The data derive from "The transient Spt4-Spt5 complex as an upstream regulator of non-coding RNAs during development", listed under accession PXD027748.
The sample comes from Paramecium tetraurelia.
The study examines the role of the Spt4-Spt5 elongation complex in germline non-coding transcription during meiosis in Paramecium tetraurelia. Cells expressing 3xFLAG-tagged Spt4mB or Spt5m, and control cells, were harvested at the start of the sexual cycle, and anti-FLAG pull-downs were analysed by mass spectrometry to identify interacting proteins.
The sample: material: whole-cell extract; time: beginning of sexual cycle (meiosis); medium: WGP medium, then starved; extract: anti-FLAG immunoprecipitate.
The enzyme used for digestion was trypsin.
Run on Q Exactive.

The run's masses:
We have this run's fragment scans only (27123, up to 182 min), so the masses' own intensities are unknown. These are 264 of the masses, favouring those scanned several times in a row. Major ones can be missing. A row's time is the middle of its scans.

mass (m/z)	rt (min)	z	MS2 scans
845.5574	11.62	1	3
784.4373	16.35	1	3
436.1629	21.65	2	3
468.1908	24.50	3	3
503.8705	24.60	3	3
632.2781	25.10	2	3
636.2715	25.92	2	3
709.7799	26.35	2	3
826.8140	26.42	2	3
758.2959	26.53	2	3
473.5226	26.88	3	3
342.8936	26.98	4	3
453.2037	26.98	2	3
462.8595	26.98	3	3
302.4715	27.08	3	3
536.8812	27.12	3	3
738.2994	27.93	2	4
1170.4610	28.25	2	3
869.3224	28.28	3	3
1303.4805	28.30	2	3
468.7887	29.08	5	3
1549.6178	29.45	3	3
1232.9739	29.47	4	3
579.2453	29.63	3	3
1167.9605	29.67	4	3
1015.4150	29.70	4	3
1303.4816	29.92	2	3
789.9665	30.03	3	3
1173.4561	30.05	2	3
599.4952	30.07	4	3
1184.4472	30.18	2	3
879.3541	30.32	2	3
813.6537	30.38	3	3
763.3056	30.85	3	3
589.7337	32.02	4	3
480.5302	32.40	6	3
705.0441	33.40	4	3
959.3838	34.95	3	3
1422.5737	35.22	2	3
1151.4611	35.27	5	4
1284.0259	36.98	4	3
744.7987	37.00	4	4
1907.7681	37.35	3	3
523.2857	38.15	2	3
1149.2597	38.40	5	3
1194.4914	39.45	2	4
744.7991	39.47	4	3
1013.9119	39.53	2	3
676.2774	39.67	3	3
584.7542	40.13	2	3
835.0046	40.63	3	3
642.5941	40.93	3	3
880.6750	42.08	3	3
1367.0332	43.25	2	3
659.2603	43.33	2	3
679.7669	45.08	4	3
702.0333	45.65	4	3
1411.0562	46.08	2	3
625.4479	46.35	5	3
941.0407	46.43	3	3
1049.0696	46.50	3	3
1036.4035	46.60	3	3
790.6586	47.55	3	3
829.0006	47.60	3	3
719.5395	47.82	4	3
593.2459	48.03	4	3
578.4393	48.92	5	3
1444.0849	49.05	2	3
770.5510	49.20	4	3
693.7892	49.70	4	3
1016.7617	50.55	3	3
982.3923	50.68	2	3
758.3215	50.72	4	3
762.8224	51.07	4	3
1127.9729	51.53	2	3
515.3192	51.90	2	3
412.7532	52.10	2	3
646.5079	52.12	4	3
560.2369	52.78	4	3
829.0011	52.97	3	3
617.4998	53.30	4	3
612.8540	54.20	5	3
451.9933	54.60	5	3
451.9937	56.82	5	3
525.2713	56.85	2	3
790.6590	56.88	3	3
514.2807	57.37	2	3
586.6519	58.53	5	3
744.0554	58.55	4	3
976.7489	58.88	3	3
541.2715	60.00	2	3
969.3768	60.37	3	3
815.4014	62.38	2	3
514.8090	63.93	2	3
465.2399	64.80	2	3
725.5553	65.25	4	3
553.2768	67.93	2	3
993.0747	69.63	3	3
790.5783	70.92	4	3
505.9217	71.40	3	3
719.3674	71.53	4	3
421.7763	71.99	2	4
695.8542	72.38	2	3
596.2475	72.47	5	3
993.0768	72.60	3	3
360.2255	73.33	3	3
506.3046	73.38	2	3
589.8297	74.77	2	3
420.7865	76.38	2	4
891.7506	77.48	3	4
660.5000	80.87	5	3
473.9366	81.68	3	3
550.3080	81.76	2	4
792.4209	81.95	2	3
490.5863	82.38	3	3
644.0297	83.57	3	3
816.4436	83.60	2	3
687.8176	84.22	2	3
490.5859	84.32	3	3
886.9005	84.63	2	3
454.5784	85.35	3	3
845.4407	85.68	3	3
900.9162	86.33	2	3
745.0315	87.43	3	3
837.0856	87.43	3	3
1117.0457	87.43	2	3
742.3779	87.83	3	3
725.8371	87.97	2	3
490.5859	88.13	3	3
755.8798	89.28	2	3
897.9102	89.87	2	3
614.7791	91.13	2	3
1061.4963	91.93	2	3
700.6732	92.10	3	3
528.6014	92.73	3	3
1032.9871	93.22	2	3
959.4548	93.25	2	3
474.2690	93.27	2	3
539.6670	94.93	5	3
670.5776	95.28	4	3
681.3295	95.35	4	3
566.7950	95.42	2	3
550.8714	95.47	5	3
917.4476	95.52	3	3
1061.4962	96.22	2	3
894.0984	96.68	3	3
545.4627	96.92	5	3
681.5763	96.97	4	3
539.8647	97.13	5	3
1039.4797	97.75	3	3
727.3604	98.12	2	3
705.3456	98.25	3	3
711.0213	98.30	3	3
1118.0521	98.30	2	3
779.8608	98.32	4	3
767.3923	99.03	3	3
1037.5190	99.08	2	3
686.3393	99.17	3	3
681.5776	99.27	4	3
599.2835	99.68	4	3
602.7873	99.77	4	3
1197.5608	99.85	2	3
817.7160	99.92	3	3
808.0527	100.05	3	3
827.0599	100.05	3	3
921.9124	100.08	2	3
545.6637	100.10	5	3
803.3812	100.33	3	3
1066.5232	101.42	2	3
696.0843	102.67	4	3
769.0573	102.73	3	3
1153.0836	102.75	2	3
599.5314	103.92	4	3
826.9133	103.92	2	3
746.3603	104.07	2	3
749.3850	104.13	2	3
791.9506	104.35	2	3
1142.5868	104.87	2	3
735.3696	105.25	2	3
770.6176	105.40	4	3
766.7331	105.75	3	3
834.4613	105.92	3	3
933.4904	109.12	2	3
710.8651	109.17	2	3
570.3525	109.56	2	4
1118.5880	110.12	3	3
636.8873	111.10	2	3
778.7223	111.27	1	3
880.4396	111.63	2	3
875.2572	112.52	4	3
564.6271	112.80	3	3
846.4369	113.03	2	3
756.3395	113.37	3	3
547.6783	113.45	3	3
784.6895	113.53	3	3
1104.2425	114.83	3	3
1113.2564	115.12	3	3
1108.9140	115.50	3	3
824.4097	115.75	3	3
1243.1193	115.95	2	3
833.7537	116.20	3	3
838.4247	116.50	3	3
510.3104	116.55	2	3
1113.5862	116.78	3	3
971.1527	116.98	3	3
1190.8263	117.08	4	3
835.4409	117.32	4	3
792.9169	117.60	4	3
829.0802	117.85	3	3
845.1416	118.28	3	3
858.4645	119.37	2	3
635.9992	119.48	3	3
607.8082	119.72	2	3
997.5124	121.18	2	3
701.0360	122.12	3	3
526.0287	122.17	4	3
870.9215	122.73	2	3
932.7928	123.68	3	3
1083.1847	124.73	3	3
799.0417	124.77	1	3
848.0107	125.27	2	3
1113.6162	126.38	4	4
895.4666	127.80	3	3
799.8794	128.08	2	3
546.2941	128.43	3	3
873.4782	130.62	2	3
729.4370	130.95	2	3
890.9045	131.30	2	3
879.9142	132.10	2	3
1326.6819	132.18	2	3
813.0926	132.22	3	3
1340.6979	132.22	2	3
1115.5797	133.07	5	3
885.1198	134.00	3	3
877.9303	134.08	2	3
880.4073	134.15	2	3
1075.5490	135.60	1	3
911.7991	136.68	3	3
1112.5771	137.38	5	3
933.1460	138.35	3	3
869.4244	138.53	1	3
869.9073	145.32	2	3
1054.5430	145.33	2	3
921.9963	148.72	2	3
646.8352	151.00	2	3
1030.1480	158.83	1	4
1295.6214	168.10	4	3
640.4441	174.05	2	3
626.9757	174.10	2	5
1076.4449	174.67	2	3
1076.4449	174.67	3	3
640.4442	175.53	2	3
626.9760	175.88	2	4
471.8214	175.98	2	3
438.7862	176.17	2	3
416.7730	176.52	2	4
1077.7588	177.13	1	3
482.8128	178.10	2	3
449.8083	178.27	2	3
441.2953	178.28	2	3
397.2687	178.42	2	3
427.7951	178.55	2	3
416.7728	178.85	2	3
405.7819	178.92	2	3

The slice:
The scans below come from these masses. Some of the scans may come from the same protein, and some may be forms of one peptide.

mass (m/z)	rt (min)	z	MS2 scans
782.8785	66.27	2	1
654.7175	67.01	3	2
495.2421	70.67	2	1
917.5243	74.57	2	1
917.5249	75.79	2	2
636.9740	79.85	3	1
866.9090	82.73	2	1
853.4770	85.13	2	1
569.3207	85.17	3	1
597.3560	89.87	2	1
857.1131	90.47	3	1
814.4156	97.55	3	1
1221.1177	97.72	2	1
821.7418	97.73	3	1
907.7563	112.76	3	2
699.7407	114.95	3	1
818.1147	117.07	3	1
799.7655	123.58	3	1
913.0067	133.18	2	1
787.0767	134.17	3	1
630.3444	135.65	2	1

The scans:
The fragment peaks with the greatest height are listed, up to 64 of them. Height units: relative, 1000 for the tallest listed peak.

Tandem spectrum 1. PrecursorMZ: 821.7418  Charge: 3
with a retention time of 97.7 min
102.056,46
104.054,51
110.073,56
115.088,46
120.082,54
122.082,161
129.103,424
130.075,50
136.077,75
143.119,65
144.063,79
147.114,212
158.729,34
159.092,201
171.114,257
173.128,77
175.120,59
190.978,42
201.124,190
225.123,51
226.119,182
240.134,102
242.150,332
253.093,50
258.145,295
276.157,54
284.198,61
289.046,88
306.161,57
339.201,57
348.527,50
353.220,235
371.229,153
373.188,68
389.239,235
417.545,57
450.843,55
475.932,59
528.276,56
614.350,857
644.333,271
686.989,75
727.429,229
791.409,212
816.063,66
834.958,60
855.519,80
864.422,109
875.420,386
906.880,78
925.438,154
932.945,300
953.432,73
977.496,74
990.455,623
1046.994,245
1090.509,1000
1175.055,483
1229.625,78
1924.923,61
Annotated peaks:
147.114  y1 +K
276.157  y2 +E
389.239  y3 +L
614.350  y5 +PQ
727.429  y6 +L
855.519  y7 +K
932.945  y16++
990.455  y17++ +D
1046.994  y18++ +I
1090.509  y19++ +S
171.114  b2 +LG
284.198  b3 +L
371.229  b4 +S
864.422  b9
977.496  b10 +I
925.438  b17++
129.103  y1-H2O
258.145  y2-H2O
791.409  y13-H2O++
353.220  b4-H2O
143.119  a2
816.063  p-NH3+++
173.128  int LS-CO
201.124  int LS
226.119  int PQ
242.150  int QL
339.201  int LPQ
102.056  imm(E)
Ranking:
  LGLSIDDAGIEEEDEKLPQLEK, carrying a sodium ion in place of a proton (+21.982 Da) at an undetermined site: 90%
Source protein: Histidine kinase/HSP90-like ATPase domain-containing protein (GSPATT00027802001, A0BE04)

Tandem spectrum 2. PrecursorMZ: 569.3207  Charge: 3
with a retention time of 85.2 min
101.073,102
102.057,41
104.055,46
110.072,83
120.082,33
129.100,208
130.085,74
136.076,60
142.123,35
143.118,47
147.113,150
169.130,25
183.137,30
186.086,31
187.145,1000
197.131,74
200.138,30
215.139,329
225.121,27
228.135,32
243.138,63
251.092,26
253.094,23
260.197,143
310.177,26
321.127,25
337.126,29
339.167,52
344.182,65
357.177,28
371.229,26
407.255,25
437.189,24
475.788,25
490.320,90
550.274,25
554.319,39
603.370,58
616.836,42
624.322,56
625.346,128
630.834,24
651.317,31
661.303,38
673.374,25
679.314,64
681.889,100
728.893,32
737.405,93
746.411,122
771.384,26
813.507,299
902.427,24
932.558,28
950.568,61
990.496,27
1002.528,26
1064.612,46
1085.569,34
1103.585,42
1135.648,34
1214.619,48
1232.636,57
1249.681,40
Annotated peaks:
147.113  y1 +K
260.197  y2 +L
603.370  y5 +LTE
813.507  y7 +PI
407.255  y7++
950.568  y8 +H
475.788  y8++
1064.612  y9 +N
1135.648  y10 +A
1249.681  y11 +N
625.346  y11++
681.889  y12++ +I
746.411  y13++ +E
215.139  b2 +TL
344.182  b3 +E
990.496  b9
1103.585  b10 +I
130.085  y1-NH3
371.229  y3-H2O
932.558  y8-H2O
616.836  y11-NH3++
673.374  y12-NH3++
737.405  y13-H2O++
197.131  b2-H2O
1085.569  b10-H2O
187.145  a2
186.086  int NA
200.138  int IN-CO
228.135  int IN
339.167  int EIN-H2O
357.177  int EIN
437.189  int NANH
554.319  int PILTE
110.072  imm(H)
Ranking:
  TLEINANHPILTELK: 99%
Source protein: Histidine kinase/HSP90-like ATPase domain-containing protein (GSPATT00027802001, A0BE04)

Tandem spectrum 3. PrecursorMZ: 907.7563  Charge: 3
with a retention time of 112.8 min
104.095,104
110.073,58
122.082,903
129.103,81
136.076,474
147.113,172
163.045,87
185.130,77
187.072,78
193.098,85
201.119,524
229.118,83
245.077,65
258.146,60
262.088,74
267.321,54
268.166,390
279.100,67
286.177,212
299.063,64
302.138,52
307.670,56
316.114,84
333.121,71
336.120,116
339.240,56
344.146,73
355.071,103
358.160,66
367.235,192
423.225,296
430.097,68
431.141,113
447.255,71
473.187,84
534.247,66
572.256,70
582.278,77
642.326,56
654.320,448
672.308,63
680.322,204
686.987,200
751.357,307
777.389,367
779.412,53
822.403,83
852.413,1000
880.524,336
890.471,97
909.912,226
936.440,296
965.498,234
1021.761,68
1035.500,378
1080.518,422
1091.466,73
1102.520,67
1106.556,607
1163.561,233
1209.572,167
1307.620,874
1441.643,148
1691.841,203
Annotated peaks:
147.113  y1 +K
423.225  y3 +FE
680.322  y5 +EQ
751.357  y6 +A
852.413  y7 +T
965.498  y8 +I
1080.518  y9 +D
1209.572  y10 +E
229.118  b2 +DI
344.146  b3 +D
473.187  b4 +E
572.256  b5 +V
822.403  b7 +IH
936.440  b8 +N
1035.500  b9 +V
1106.556  b10 +A
1163.561  b11 +G
582.278  b11++
1441.643  b13 +YD
129.103  y1-H2O
258.146  y2-H2O
534.247  y4-NH3
201.119  a2
187.072  int DA
245.077  int DE
268.166  int ITA-H2O
279.100  int YD
286.177  int ITA
316.114  int DAE
336.120  int GYD
358.160  int IDE
431.141  int DAED
110.073  imm(H)
136.076  imm(Y)
Ranking:
  DIDEVIHNVAGYDAEDITAEQFEK: 99%
Source protein: EF-hand domain-containing protein (GSPATT00021610001, A0DZH6)

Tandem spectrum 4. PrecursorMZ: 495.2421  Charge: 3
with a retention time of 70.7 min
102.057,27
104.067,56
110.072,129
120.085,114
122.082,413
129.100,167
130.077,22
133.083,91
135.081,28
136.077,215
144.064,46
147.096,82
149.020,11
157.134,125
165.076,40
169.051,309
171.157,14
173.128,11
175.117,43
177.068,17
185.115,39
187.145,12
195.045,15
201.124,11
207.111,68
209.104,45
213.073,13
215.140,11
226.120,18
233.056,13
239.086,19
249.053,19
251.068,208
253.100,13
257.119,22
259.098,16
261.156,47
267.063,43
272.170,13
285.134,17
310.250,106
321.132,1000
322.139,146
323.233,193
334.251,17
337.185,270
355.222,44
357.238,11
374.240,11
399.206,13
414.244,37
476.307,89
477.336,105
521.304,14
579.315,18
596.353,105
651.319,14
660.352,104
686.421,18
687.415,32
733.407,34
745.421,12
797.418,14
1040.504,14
Annotated peaks:
261.156  y2 +NK
374.240  y3 +L
521.304  y4 +F
1040.504  y8
207.111  a2
102.057  imm(E)
110.072  imm(H)
136.077  imm(Y)
Ranking:
  AYAHFDQEFLNK with an M+1 precursor: 45%
  another sequence or form: 55%
Source protein: PtDNAH9b protein (PtDNAH9b, A0A383SAY1), if the peptide is right

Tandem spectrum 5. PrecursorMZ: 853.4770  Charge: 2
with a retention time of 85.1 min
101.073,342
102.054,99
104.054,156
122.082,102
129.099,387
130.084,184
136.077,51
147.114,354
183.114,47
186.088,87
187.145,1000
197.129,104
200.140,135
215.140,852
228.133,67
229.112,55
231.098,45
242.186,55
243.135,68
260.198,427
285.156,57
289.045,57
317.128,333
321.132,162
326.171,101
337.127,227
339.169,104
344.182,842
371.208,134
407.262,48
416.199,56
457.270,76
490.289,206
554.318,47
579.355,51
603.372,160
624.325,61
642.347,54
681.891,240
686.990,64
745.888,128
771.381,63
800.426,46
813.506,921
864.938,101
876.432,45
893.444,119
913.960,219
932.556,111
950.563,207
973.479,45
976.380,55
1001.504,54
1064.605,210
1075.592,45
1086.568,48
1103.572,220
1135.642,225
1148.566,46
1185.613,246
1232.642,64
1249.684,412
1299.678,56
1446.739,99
Same neutral mass as scan 2, in a different charge state and at about the same time. Recurring here: scan 2's y5, y7, y7++, y8, y9, y10, y11 and y12++.
Annotated peaks:
147.114  y1 +K
260.198  y2 +L
490.289  y4 +TE
603.372  y5 +L
813.506  y7 +PI
407.262  y7++
950.563  y8 +H
1064.605  y9 +N
1135.642  y10 +A
1249.684  y11 +N
681.891  y12++ +I
215.140  b2 +TL
344.182  b3 +E
457.270  b4 +I
642.347  b6 +NA
893.444  b8 +NH
1103.572  b10 +PI
1446.739  b13 +LTE
130.084  y1-NH3
242.186  y2-H2O
932.556  y8-H2O
1232.642  y11-NH3
197.129  b2-H2O
326.171  b3-H2O
624.325  b6-H2O
876.432  b8-NH3
973.479  b9-NH3
1086.568  b10-NH3
187.145  a2
1075.592  a10
186.088  int NA
200.140  int IN-CO
228.133  int IN
231.098  int TE
243.135  int LE
554.318  int PILTE
102.054  imm(E)
Ranking:
  TLEINANHPILTELK: 99%
Source protein: Histidine kinase/HSP90-like ATPase domain-containing protein (GSPATT00027802001, A0BE04)

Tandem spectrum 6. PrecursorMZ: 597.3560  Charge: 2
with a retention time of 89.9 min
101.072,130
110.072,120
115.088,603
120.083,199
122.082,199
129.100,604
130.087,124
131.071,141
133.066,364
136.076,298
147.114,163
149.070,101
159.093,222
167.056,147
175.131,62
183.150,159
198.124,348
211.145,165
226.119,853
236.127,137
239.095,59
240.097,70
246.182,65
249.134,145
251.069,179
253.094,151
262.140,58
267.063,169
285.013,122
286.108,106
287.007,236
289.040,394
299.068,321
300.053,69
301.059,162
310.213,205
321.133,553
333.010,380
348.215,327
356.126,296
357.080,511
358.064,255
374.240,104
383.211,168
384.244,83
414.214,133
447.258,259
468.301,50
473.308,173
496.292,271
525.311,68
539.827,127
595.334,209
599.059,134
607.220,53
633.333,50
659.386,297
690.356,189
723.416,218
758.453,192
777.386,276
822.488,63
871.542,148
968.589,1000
Annotated peaks:
147.114  y1 +K
246.182  y2 +V
374.240  y3 +Q
473.308  y4 +V
659.386  y5 +W
758.453  y6 +V
871.542  y7 +L
968.589  y8 +P
226.119  b2 +PQ
130.087  y1-NH3
198.124  a2
310.213  int PLV
414.214  int WVQ
496.292  int PLVW
723.416  int PLVWVQ
101.072  imm(Q)
159.093  imm(W)
Ranking:
  PQPLVWVQVK: 99%
Source protein: PtDNAH9b protein (PtDNAH9b, A0A383SAY1)

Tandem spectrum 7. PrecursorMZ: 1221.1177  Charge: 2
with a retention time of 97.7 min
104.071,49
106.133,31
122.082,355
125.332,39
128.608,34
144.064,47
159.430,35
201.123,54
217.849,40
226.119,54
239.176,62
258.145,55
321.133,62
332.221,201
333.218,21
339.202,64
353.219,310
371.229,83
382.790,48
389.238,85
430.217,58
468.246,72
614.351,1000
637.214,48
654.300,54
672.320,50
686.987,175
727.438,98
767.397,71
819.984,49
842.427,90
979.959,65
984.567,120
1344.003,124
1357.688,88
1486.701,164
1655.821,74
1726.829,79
Compared with scan 1, this peptide measures about 21.98 Da lighter. Shared peaks include scan 1's b4, y3, y5 and y6. Shifted by that mass: that scan's b9 to 842.427.
Annotated peaks:
389.238  y3 +LEK
614.351  y5 +PQ
727.438  y6 +L
984.567  y8 +EK
1357.688  y11 +EED
371.229  b4
842.427  b9
258.145  y2-H2O
353.219  b4-H2O
767.397  b8-H2O
201.123  int LS
226.119  int PQ
339.202  int LPQ
468.246  int PQLE
Ranking:
  LGLSIDDAGIEEEDEKLPQLEK: 90%
Source protein: Histidine kinase/HSP90-like ATPase domain-containing protein (GSPATT00027802001, A0BE04)

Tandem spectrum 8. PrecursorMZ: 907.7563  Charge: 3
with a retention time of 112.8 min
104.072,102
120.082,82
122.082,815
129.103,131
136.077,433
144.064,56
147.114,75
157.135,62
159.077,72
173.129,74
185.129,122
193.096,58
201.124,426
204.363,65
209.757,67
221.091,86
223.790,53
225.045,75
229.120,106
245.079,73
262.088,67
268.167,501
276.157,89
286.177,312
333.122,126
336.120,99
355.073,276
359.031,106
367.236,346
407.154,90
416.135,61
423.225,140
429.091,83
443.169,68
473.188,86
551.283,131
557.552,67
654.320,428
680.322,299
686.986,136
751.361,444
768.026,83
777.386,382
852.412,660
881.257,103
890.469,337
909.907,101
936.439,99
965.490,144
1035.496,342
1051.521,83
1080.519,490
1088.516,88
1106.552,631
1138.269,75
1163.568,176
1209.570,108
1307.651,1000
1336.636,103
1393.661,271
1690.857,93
The same precursor as scan 3 and at about the same time. Recurring here: that scan's y1, y3, y5, y6, y7, y8, y9 and y10.
Annotated peaks:
147.114  y1 +K
276.157  y2 +E
423.225  y3 +F
551.283  y4 +Q
680.322  y5 +E
751.361  y6 +A
852.412  y7 +T
965.490  y8 +I
1080.519  y9 +D
1209.570  y10 +E
229.120  b2 +DI
473.188  b4 +DE
936.439  b8
1035.496  b9 +V
1106.552  b10 +A
1163.568  b11 +G
129.103  y1-H2O
1088.516  b10-H2O
201.124  a2
193.096  int GY-CO
221.091  int GY
245.079  int DE
268.167  int ITA-H2O
286.177  int ITA
336.120  int GYD
407.154  int AGYD
120.082  imm(F)
136.077  imm(Y)
Ranking:
  DIDEVIHNVAGYDAEDITAEQFEK: 99%
Source protein: EF-hand domain-containing protein (GSPATT00021610001, A0DZH6)

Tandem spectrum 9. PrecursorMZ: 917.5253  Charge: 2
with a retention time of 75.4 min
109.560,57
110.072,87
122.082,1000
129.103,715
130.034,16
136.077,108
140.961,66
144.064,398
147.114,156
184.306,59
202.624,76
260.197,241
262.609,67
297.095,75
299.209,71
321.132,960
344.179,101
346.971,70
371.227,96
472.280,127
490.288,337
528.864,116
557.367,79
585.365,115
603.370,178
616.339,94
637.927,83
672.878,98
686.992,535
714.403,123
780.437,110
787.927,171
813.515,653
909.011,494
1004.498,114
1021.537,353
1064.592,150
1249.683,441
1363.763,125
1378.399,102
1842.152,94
Compared with scan 2, this peptide measures about 128.10 Da heavier. The peaks in common include that scan's y1, y2, y5, y7, y9 and y11. Shifted by that mass: that scan's b3 to 472.280 (b4 here).
Annotated peaks:
147.114  y1 +K
260.197  y2 +L
490.288  y4 +TE
603.370  y5 +L
813.515  y7 +PI
1064.592  y9 +NH
1249.683  y11 +NA
472.280  b4
585.365  b5 +I
1021.537  b9
616.339  b11++ +PI
672.878  b12++ +L
787.927  b14++ +TE
129.103  y1-H2O
371.227  y3-H2O
1004.498  b9-NH3
714.403  b13-H2O++
557.367  a5
909.011  p-NH3++
344.179  int TLE
110.072  imm(H)
Ranking:
  KTLEINANHPILTELK: 99%
Source protein: Histidine kinase/HSP90-like ATPase domain-containing protein (GSPATT00027802001, A0BE04)

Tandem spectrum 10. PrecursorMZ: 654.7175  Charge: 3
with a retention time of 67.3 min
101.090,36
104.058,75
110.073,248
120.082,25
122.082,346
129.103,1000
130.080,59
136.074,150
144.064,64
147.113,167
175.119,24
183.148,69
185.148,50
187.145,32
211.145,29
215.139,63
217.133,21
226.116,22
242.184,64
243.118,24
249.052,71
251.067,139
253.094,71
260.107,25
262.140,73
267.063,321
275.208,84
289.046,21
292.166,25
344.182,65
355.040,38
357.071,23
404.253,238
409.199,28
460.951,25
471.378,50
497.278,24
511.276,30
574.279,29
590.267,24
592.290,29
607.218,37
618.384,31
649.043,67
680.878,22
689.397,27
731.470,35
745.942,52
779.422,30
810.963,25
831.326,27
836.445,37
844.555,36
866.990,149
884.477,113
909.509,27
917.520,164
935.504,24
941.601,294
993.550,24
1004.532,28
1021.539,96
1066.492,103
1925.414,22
Compared with scan 9, this peptide measures about 128.09 Da heavier. Shared peaks include scan 9's b9 and y1. Shifted by that mass: that scan's y4 to 618.384 (y5 here), y5 to 731.470 (y6 here), y7 to 941.601 (y8 here).
Annotated peaks:
147.113  y1 +K
275.208  y2 +K
618.384  y5 +TEL
731.470  y6 +L
844.555  y7 +I
941.601  y8 +P
689.397  y12++
745.942  y13++ +I
866.990  y15++ +LE
917.520  y16++ +T
884.477  b8
1021.539  b9 +H
511.276  b9++
129.103  y1-H2O
680.878  y12-NH3++
1004.532  b9-NH3
779.422  b14-NH3++
993.550  a9
649.043  p-NH3+++
344.182  int TLE
110.073  imm(H)
Ranking:
  KTLEINANHPILTELKK: 99%
Source protein: Histidine kinase/HSP90-like ATPase domain-containing protein (GSPATT00027802001, A0BE04)

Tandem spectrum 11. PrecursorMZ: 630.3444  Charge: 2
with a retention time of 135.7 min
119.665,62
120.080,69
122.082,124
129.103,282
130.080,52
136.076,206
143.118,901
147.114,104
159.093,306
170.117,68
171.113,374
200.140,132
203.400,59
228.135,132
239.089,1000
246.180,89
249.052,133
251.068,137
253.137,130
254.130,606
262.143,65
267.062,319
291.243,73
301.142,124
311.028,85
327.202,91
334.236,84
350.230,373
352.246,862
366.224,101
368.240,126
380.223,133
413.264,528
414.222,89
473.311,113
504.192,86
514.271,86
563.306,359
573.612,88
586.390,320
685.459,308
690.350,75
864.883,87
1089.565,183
Annotated peaks:
147.114  y1 +K
246.180  y2 +V
473.311  y4 +NI
586.390  y5 +I
685.459  y6 +V
1089.565  y9 +CDW
171.113  b2 +GL
129.103  y1-H2O
143.118  a2
327.202  int VIN
504.192  int CDWV
159.093  imm(W)
Ranking:
  GLCDWVINIVK: 99%
Source protein: PtDNAH9b protein (PtDNAH9b, A0A383SAY1)

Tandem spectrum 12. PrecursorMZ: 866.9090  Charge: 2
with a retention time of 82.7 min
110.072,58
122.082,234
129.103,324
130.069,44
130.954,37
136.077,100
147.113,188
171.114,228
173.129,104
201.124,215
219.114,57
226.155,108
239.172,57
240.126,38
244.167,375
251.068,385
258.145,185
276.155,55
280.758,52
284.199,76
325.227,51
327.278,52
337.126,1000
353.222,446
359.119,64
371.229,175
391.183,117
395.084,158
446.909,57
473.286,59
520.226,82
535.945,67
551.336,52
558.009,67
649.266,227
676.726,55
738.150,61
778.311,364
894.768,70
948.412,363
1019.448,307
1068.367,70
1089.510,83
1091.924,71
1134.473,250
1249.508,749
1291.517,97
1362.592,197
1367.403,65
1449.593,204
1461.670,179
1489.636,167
Compared with scan 7, this peptide measures about 708.42 Da lighter. The peaks in common include scan 7's b4. Shifted by that mass: that scan's y8 to 276.155 (y2 here), y11 to 649.266 (y5 here).
Annotated peaks:
147.113  y1 +K
276.155  y2 +E
391.183  y3 +D
520.226  y4 +E
649.266  y5 +E
778.311  y6 +E
948.412  y8 +GI
1019.448  y9 +A
1134.473  y10 +D
1249.508  y11 +D
1362.592  y12 +I
171.114  b2 +LG
284.199  b3 +L
371.229  b4 +S
129.103  y1-H2O
258.145  y2-H2O
353.222  b4-H2O
173.129  int LS-CO
201.124  int LS
359.119  int DDAG
Ranking:
  LGLSIDDAGIEEEDEK: 99%
Source protein: Histidine kinase/HSP90-like ATPase domain-containing protein (GSPATT00027802001, A0BE04)

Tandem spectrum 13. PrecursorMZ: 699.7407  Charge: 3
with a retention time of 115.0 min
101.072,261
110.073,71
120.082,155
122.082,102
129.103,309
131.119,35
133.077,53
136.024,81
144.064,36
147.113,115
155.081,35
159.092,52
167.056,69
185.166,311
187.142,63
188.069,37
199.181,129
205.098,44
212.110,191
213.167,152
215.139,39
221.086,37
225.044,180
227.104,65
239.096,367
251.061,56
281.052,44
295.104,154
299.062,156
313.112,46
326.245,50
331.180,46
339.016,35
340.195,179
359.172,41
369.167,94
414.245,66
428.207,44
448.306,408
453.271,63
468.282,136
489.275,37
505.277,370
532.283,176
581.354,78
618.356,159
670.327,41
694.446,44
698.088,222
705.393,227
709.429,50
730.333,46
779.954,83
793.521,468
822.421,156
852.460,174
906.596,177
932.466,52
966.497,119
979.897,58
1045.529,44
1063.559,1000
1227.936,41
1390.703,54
Annotated peaks:
147.113  y1 +K
505.277  y5
618.356  y6 +L
705.393  y7 +S
852.460  y8 +F
966.497  y9 +N
1063.559  y10 +P
532.283  y10++
326.245  b3 +VLI
793.521  b7
906.596  b8 +L
129.103  y1-H2O
185.166  a2
155.081  int GP
205.098  int GF
227.104  int PE
359.172  int PNF
453.271  int PELL
468.282  int IKPE
101.072  imm(Q)
120.082  imm(F)
Ranking:
  VLIKPELLQPNFSLGPGFK: 99%
Source protein: PtDNAH9b protein (PtDNAH9b, A0A383SAY1)

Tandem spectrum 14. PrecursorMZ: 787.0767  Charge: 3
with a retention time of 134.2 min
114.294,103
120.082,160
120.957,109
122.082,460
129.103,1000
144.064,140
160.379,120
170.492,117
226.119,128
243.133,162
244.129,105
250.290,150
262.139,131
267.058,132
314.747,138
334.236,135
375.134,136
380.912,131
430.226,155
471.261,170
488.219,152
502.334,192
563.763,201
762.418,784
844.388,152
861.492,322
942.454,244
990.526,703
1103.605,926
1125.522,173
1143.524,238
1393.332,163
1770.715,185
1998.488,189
Annotated peaks:
502.334  y4
762.418  y6 +ME
861.492  y7 +V
990.526  y8 +E
1103.605  y9 +L
244.129  b2 +DK
471.261  b4 +NI
942.454  b8
1143.524  b10 +NS
129.103  y1-H2O
226.119  b2-H2O
1125.522  b10-H2O
563.763  b10-NH3++
243.133  int LE
375.134  int MEN
488.219  int MENL
Ranking:
  DKNIQEDVNSLLEVMENLKK: 90%
Source protein: PtDNAH9b protein (PtDNAH9b, A0A383SAY1)

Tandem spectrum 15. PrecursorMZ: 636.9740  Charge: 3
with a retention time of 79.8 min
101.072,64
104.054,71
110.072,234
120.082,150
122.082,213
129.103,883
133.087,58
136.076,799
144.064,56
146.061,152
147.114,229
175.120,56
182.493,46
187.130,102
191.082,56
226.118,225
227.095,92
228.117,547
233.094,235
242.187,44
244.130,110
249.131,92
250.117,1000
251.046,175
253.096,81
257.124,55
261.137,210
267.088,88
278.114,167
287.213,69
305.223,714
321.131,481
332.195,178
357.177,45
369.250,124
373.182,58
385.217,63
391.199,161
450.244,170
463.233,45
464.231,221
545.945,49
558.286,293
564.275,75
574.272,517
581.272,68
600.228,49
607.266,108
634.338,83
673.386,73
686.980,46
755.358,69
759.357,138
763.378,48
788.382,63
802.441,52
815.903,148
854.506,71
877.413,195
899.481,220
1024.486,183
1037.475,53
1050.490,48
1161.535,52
Annotated peaks:
147.114  y1 +K
332.195  y3 +AN
463.233  y4 +M
564.275  y5 +T
763.378  y7 +AQ
877.413  y8 +N
1024.486  y9 +F
1161.535  y10 +H
581.272  y10++
759.357  y13++ +NLE
815.903  y14++ +L
278.114  b2 +NY
391.199  b3 +L
129.103  y1-H2O
244.130  y2-NH3
373.182  b3-H2O
250.117  a2
357.177  int NLE
101.072  imm(Q)
104.054  imm(M)
110.072  imm(H)
120.082  imm(F)
136.076  imm(Y)
Ranking:
  NYLNLEHFNAQTMANK with an M+1 precursor: 99%
Source protein: PtDNAH9b protein (PtDNAH9b, A0A383SAY1)

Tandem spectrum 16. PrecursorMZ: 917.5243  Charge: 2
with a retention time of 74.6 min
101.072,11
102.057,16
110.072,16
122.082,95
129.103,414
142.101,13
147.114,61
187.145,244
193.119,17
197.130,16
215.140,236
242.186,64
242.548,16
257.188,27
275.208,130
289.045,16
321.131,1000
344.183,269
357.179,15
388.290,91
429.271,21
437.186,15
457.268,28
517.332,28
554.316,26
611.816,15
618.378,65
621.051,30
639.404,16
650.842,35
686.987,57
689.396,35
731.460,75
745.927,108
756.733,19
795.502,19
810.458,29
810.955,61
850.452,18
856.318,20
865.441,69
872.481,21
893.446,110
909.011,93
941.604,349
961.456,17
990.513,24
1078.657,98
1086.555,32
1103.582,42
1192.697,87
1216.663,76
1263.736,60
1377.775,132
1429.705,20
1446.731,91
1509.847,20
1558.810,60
Compared with scan 2, this peptide measures about 128.09 Da heavier. Recurring here: that scan's b2, b3, b9, b10 and y1. Shifted by that mass: scan 2's y2 to 388.290 (y3 here), y5 to 731.460 (y6 here), y7 to 941.604 (y8 here), y8 to 1078.657 (y9 here), y9 to 1192.697 (y10 here).
Annotated peaks:
147.114  y1 +K
275.208  y2 +K
388.290  y3 +L
517.332  y4 +E
618.378  y5 +T
731.460  y6 +L
941.604  y8 +PI
1078.657  y9 +H
1192.697  y10 +N
1263.736  y11 +A
1377.775  y12 +N
689.396  y12++
745.927  y13++ +I
810.458  y14++ +E
215.140  b2 +TL
344.183  b3 +E
457.268  b4 +I
893.446  b8
990.513  b9 +P
1103.582  b10 +I
1216.663  b11 +L
1446.731  b13 +TE
129.103  y1-H2O
197.130  b2-H2O
1086.555  b10-NH3
650.842  b12-NH3++
1429.705  b13-NH3
187.145  a2
429.271  a4
909.011  p-NH3++
242.186  int LK
437.186  int NANH
554.316  int PILTE
110.072  imm(H)
Ranking:
  TLEINANHPILTELKK: 99%
Source protein: Histidine kinase/HSP90-like ATPase domain-containing protein (GSPATT00027802001, A0BE04)

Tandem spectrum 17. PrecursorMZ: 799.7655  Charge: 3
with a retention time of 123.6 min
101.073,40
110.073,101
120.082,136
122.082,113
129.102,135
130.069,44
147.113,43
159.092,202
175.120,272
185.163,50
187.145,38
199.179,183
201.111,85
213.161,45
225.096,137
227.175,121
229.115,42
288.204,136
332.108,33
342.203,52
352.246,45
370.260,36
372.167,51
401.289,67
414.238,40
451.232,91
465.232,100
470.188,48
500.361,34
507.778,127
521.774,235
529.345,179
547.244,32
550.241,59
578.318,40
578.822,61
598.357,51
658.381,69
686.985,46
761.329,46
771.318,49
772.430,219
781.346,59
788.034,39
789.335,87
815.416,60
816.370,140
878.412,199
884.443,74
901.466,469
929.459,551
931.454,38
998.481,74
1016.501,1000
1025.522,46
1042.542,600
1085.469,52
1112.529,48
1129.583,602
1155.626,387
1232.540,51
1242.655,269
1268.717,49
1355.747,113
Annotated peaks:
175.120  y1 +R
288.204  y2 +L
401.289  y3 +I
529.345  y4 +Q
658.381  y5 +E
772.430  y6 +N
901.466  y7 +E
451.232  y7++
1016.501  y8 +D
1129.583  y9 +L
1242.655  y10 +L
1355.747  y11 +L
816.370  b7
929.459  b8 +I
465.232  b8++
1042.542  b9 +L
521.774  b9++
1155.626  b10 +L
578.318  b10++
1268.717  b11 +L
884.443  y7-NH3
998.481  y8-H2O
1025.522  b9-NH3
199.179  int IL-CO
227.175  int IL
332.108  int SDE
342.203  int LLD
Ranking:
  ISDEKENILLLLDENEQILR: 99%
Source protein: PtDNAH9b protein (PtDNAH9b, A0A383SAY1)

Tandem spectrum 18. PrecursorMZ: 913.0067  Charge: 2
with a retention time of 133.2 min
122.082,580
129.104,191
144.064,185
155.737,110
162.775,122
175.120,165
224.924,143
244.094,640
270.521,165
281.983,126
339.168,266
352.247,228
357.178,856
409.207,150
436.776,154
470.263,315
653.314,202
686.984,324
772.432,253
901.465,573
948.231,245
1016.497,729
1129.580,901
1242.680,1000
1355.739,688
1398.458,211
Relative to scan 17, the neutral mass is about 572.28 Da lighter. Shared peaks include scan 17's y1, y6, y7, y8, y9, y10 and y11. Moved by the same mass: that scan's b7 to 244.094 (b2 here), b8 to 357.178 (b3 here), b9 to 470.263 (b4 here).
Annotated peaks:
175.120  y1 +R
772.432  y6
901.465  y7 +E
1016.497  y8 +D
1129.580  y9 +L
1242.680  y10 +L
1355.739  y11 +L
244.094  b2 +EN
357.178  b3 +I
470.263  b4 +L
339.168  b3-H2O
Ranking:
  ENILLLLDENEQILR: 99%
Source protein: PtDNAH9b protein (PtDNAH9b, A0A383SAY1)

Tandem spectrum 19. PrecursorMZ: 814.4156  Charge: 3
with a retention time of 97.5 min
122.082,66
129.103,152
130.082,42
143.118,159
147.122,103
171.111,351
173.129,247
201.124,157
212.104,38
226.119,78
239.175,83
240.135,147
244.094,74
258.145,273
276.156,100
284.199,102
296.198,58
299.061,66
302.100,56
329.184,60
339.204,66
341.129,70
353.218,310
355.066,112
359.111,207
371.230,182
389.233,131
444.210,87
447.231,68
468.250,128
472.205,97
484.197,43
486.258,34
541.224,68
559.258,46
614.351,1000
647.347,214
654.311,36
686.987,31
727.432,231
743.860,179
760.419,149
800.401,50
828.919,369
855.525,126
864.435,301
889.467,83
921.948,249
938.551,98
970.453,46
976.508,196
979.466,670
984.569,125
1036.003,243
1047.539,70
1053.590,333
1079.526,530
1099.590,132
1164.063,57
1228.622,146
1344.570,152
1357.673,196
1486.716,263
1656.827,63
The same neutral mass as scan 7, in a different charge state and at about the same time. Shared peaks include that scan's b4, y3, y5, y6, y8 and y11.
Annotated peaks:
276.156  y2 +EK
389.233  y3 +L
614.351  y5 +PQ
727.432  y6 +L
855.525  y7 +K
984.569  y8 +E
1099.590  y9 +D
1228.622  y10 +E
1357.673  y11 +E
1486.716  y12 +E
743.860  y12++
800.401  y13++ +I
1656.827  y14 +G
828.919  y14++
864.435  y15++ +A
921.948  y16++ +D
979.466  y17++ +D
1036.003  y18++ +I
1079.526  y19++ +S
171.111  b2 +LG
284.199  b3 +L
371.230  b4 +S
129.103  y1-H2O
258.145  y2-H2O
970.453  y17-H2O++
353.218  b4-H2O
143.118  a2
173.129  int LS-CO
201.124  int LS
226.119  int PQ
244.094  int DAG
Ranking:
  LGLSIDDAGIEEEDEKLPQLEK: 99%
Source protein: Histidine kinase/HSP90-like ATPase domain-containing protein (GSPATT00027802001, A0BE04)

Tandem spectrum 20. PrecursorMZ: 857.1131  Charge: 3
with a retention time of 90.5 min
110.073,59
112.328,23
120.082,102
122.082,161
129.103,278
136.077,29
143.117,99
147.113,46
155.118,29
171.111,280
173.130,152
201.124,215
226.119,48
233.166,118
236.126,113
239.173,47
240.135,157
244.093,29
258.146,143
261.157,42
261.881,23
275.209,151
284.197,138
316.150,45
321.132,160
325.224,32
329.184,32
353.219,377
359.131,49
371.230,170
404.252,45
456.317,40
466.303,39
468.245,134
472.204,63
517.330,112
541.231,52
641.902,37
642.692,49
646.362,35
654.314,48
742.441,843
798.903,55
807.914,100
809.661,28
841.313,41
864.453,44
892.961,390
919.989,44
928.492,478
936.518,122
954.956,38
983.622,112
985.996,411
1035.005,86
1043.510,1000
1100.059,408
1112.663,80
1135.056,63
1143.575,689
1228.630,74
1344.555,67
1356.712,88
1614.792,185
Relative to scan 19, this peptide measures about 128.09 Da heavier. Shared peaks include that scan's b2, b3 and b4. Moved by the same mass: that scan's y2 to 404.252 (y3 here), y3 to 517.330 (y4 here), y5 to 742.441 (y6 here), y7 to 983.622 (y8 here), y8 to 1112.663 (y9 here).
Annotated peaks:
147.113  y1 +K
275.209  y2 +K
404.252  y3 +E
517.330  y4 +L
742.441  y6 +PQ
983.622  y8 +KL
1112.663  y9 +E
1356.712  y11 +ED
1614.792  y13 +EE
807.914  y13++
864.453  y14++ +I
892.961  y15++ +G
928.492  y16++ +A
985.996  y17++ +D
1043.510  y18++ +D
1100.059  y19++ +I
1143.575  y20++ +S
1228.630  y22++ +GL
171.111  b2 +LG
284.197  b3 +L
371.230  b4 +S
129.103  y1-H2O
798.903  y13-H2O++
919.989  y16-NH3++
1035.005  y18-NH3++
1135.056  y20-NH3++
353.219  b4-H2O
466.303  b5-H2O
143.117  a2
173.130  int LS-CO
201.124  int LS
226.119  int PQ
240.135  int EK-H2O
244.093  int DAG
258.146  int EK
316.150  int SID
468.245  int PQLE
Ranking:
  LGLSIDDAGIEEEDEKLPQLEKK: 99%
Source protein: Histidine kinase/HSP90-like ATPase domain-containing protein (GSPATT00027802001, A0BE04)

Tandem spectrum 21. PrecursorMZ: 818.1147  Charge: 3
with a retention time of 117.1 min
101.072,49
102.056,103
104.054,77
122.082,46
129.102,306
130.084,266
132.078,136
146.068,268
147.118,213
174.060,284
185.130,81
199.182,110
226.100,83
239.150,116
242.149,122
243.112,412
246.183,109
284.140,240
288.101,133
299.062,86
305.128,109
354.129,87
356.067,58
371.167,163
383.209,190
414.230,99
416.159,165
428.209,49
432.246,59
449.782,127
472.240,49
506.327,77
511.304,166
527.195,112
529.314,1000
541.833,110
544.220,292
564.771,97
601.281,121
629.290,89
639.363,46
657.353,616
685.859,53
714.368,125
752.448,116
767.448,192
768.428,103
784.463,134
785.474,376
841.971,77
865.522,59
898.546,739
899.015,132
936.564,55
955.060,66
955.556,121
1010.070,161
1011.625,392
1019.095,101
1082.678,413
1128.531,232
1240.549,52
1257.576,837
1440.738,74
Annotated peaks:
246.183  y2 +VK
529.314  y4 +PW
785.474  y6 +QK
898.546  y7 +L
449.782  y7++
1011.625  y8 +L
506.327  y8++
1082.678  y9 +A
541.833  y9++
784.463  y13++
841.971  y14++ +D
955.060  y16++ +IL
1019.095  y17++ +Q
174.060  b1 +[+42.0106]-M
288.101  b2 +N
416.159  b3 +Q
544.220  b4 +Q
1128.531  b9
564.771  b9++
1257.576  b10 +E
629.290  b10++
129.102  y1-H2O
130.084  y1-NH3
511.304  y4-H2O
768.428  y6-NH3
1010.070  y17-H2O++
527.195  b4-NH3
1240.549  b10-NH3
185.130  int IA
242.149  int QI
284.140  int PW
371.167  int NQQ
383.209  int PWV
472.240  int LDKD
101.072  imm(Q)
102.056  imm(E)
104.054  imm(M)
955.556  y16++ isotope
Ranking:
  [+42.0106]-MNQQILDKDEIALLQKPWVK: 99%
Source protein: EF-hand domain-containing protein (GSPATT00021610001, A0DZH6)

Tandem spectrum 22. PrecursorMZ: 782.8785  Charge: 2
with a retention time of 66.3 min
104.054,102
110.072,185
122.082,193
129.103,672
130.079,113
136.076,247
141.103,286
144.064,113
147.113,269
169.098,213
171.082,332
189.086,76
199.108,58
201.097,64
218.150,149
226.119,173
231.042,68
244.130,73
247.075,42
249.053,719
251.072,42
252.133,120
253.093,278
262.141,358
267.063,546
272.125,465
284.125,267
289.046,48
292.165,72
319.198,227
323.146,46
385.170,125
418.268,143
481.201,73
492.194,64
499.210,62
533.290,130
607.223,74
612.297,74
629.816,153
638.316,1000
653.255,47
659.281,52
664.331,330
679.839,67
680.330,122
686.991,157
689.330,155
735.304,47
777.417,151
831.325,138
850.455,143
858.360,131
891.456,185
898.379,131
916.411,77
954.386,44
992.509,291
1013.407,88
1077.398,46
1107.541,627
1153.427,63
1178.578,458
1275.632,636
Annotated peaks:
147.113  y1 +K
218.150  y2 +A
319.198  y3 +T
418.268  y4 +V
533.290  y5 +D
664.331  y6 +M
777.417  y7 +L
891.456  y8 +N
992.509  y9 +T
1107.541  y10 +D
1178.578  y11 +A
1275.632  y12 +P
638.316  y12++
189.086  b2 +ST
129.103  y1-H2O
679.839  y13-H2O++
680.330  y13-NH3++
272.125  b3-H2O
262.141  a3
141.103  int PA-CO
169.098  int PA
199.108  int TP
247.075  int MD
284.125  int PAD
385.170  int TPAD
612.297  int PADTNL
104.054  imm(M)
Ranking:
  STTPADTNLMDVTAK: 99%
Source protein: PtDNAH9b protein (PtDNAH9b, A0A383SAY1)

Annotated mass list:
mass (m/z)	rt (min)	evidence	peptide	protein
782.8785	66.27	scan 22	STTPADTNLMDVTAK	PtDNAH9b
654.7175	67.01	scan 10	KTLEINANHPILTELKK	Histidine kinase/HSP90-like ATPase domain-containing protein (A0BE04)
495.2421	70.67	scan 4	AYAHFDQEFLNK with an M+1 precursor (only a guess)	PtDNAH9b, if the peptide is right
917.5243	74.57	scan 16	TLEINANHPILTELKK	Histidine kinase/HSP90-like ATPase domain-containing protein (A0BE04)
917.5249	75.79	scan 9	KTLEINANHPILTELK	Histidine kinase/HSP90-like ATPase domain-containing protein (A0BE04)
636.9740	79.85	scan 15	NYLNLEHFNAQTMANK with an M+1 precursor	PtDNAH9b
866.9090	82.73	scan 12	LGLSIDDAGIEEEDEK	Histidine kinase/HSP90-like ATPase domain-containing protein (A0BE04)
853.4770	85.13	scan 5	TLEINANHPILTELK	Histidine kinase/HSP90-like ATPase domain-containing protein (A0BE04)
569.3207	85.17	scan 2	TLEINANHPILTELK	Histidine kinase/HSP90-like ATPase domain-containing protein (A0BE04)
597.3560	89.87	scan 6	PQPLVWVQVK	PtDNAH9b
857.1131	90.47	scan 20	LGLSIDDAGIEEEDEKLPQLEKK	Histidine kinase/HSP90-like ATPase domain-containing protein (A0BE04)
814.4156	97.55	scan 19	LGLSIDDAGIEEEDEKLPQLEK	Histidine kinase/HSP90-like ATPase domain-containing protein (A0BE04)
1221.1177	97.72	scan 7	LGLSIDDAGIEEEDEKLPQLEK	Histidine kinase/HSP90-like ATPase domain-containing protein (A0BE04)
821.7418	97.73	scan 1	LGLSIDDAGIEEEDEKLPQLEK with a sodium ion in place of a proton (+21.982 Da); the site is not settled	Histidine kinase/HSP90-like ATPase domain-containing protein (A0BE04)
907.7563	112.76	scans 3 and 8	DIDEVIHNVAGYDAEDITAEQFEK	EF-hand domain-containing protein (A0DZH6)
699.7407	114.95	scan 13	VLIKPELLQPNFSLGPGFK	PtDNAH9b
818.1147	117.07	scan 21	[+42.0106]-MNQQILDKDEIALLQKPWVK	EF-hand domain-containing protein (A0DZH6)
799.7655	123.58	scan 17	ISDEKENILLLLDENEQILR	PtDNAH9b
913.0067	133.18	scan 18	ENILLLLDENEQILR	PtDNAH9b
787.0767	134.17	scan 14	DKNIQEDVNSLLEVMENLKK	PtDNAH9b
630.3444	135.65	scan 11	GLCDWVINIVK	PtDNAH9b

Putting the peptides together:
- Scans 1, 2, 5, 7, 9, 10, 12, 16, 19 and 20: 7 peptides of Histidine kinase/HSP90-like ATPase domain-containing protein (GSPATT00027802001, A0BE04). These scans cover residues 608-624 and 670-692 of its 708 residues.
- Scans 3, 8 and 21: 2 peptides of EF-hand domain-containing protein (GSPATT00021610001, A0DZH6). These scans cover residues 1-20 and 142-165 of its 184 residues.
- Scans 6, 11, 13, 14, 15, 17, 18 and 22: 8 peptides of PtDNAH9b protein (PtDNAH9b, A0A383SAY1). These scans cover residues 2-11, 679-718, 2815-2830, 2836-2846, 3822-3840 and 3918-3932 of its 4183 residues. Scan 4 may belong here too.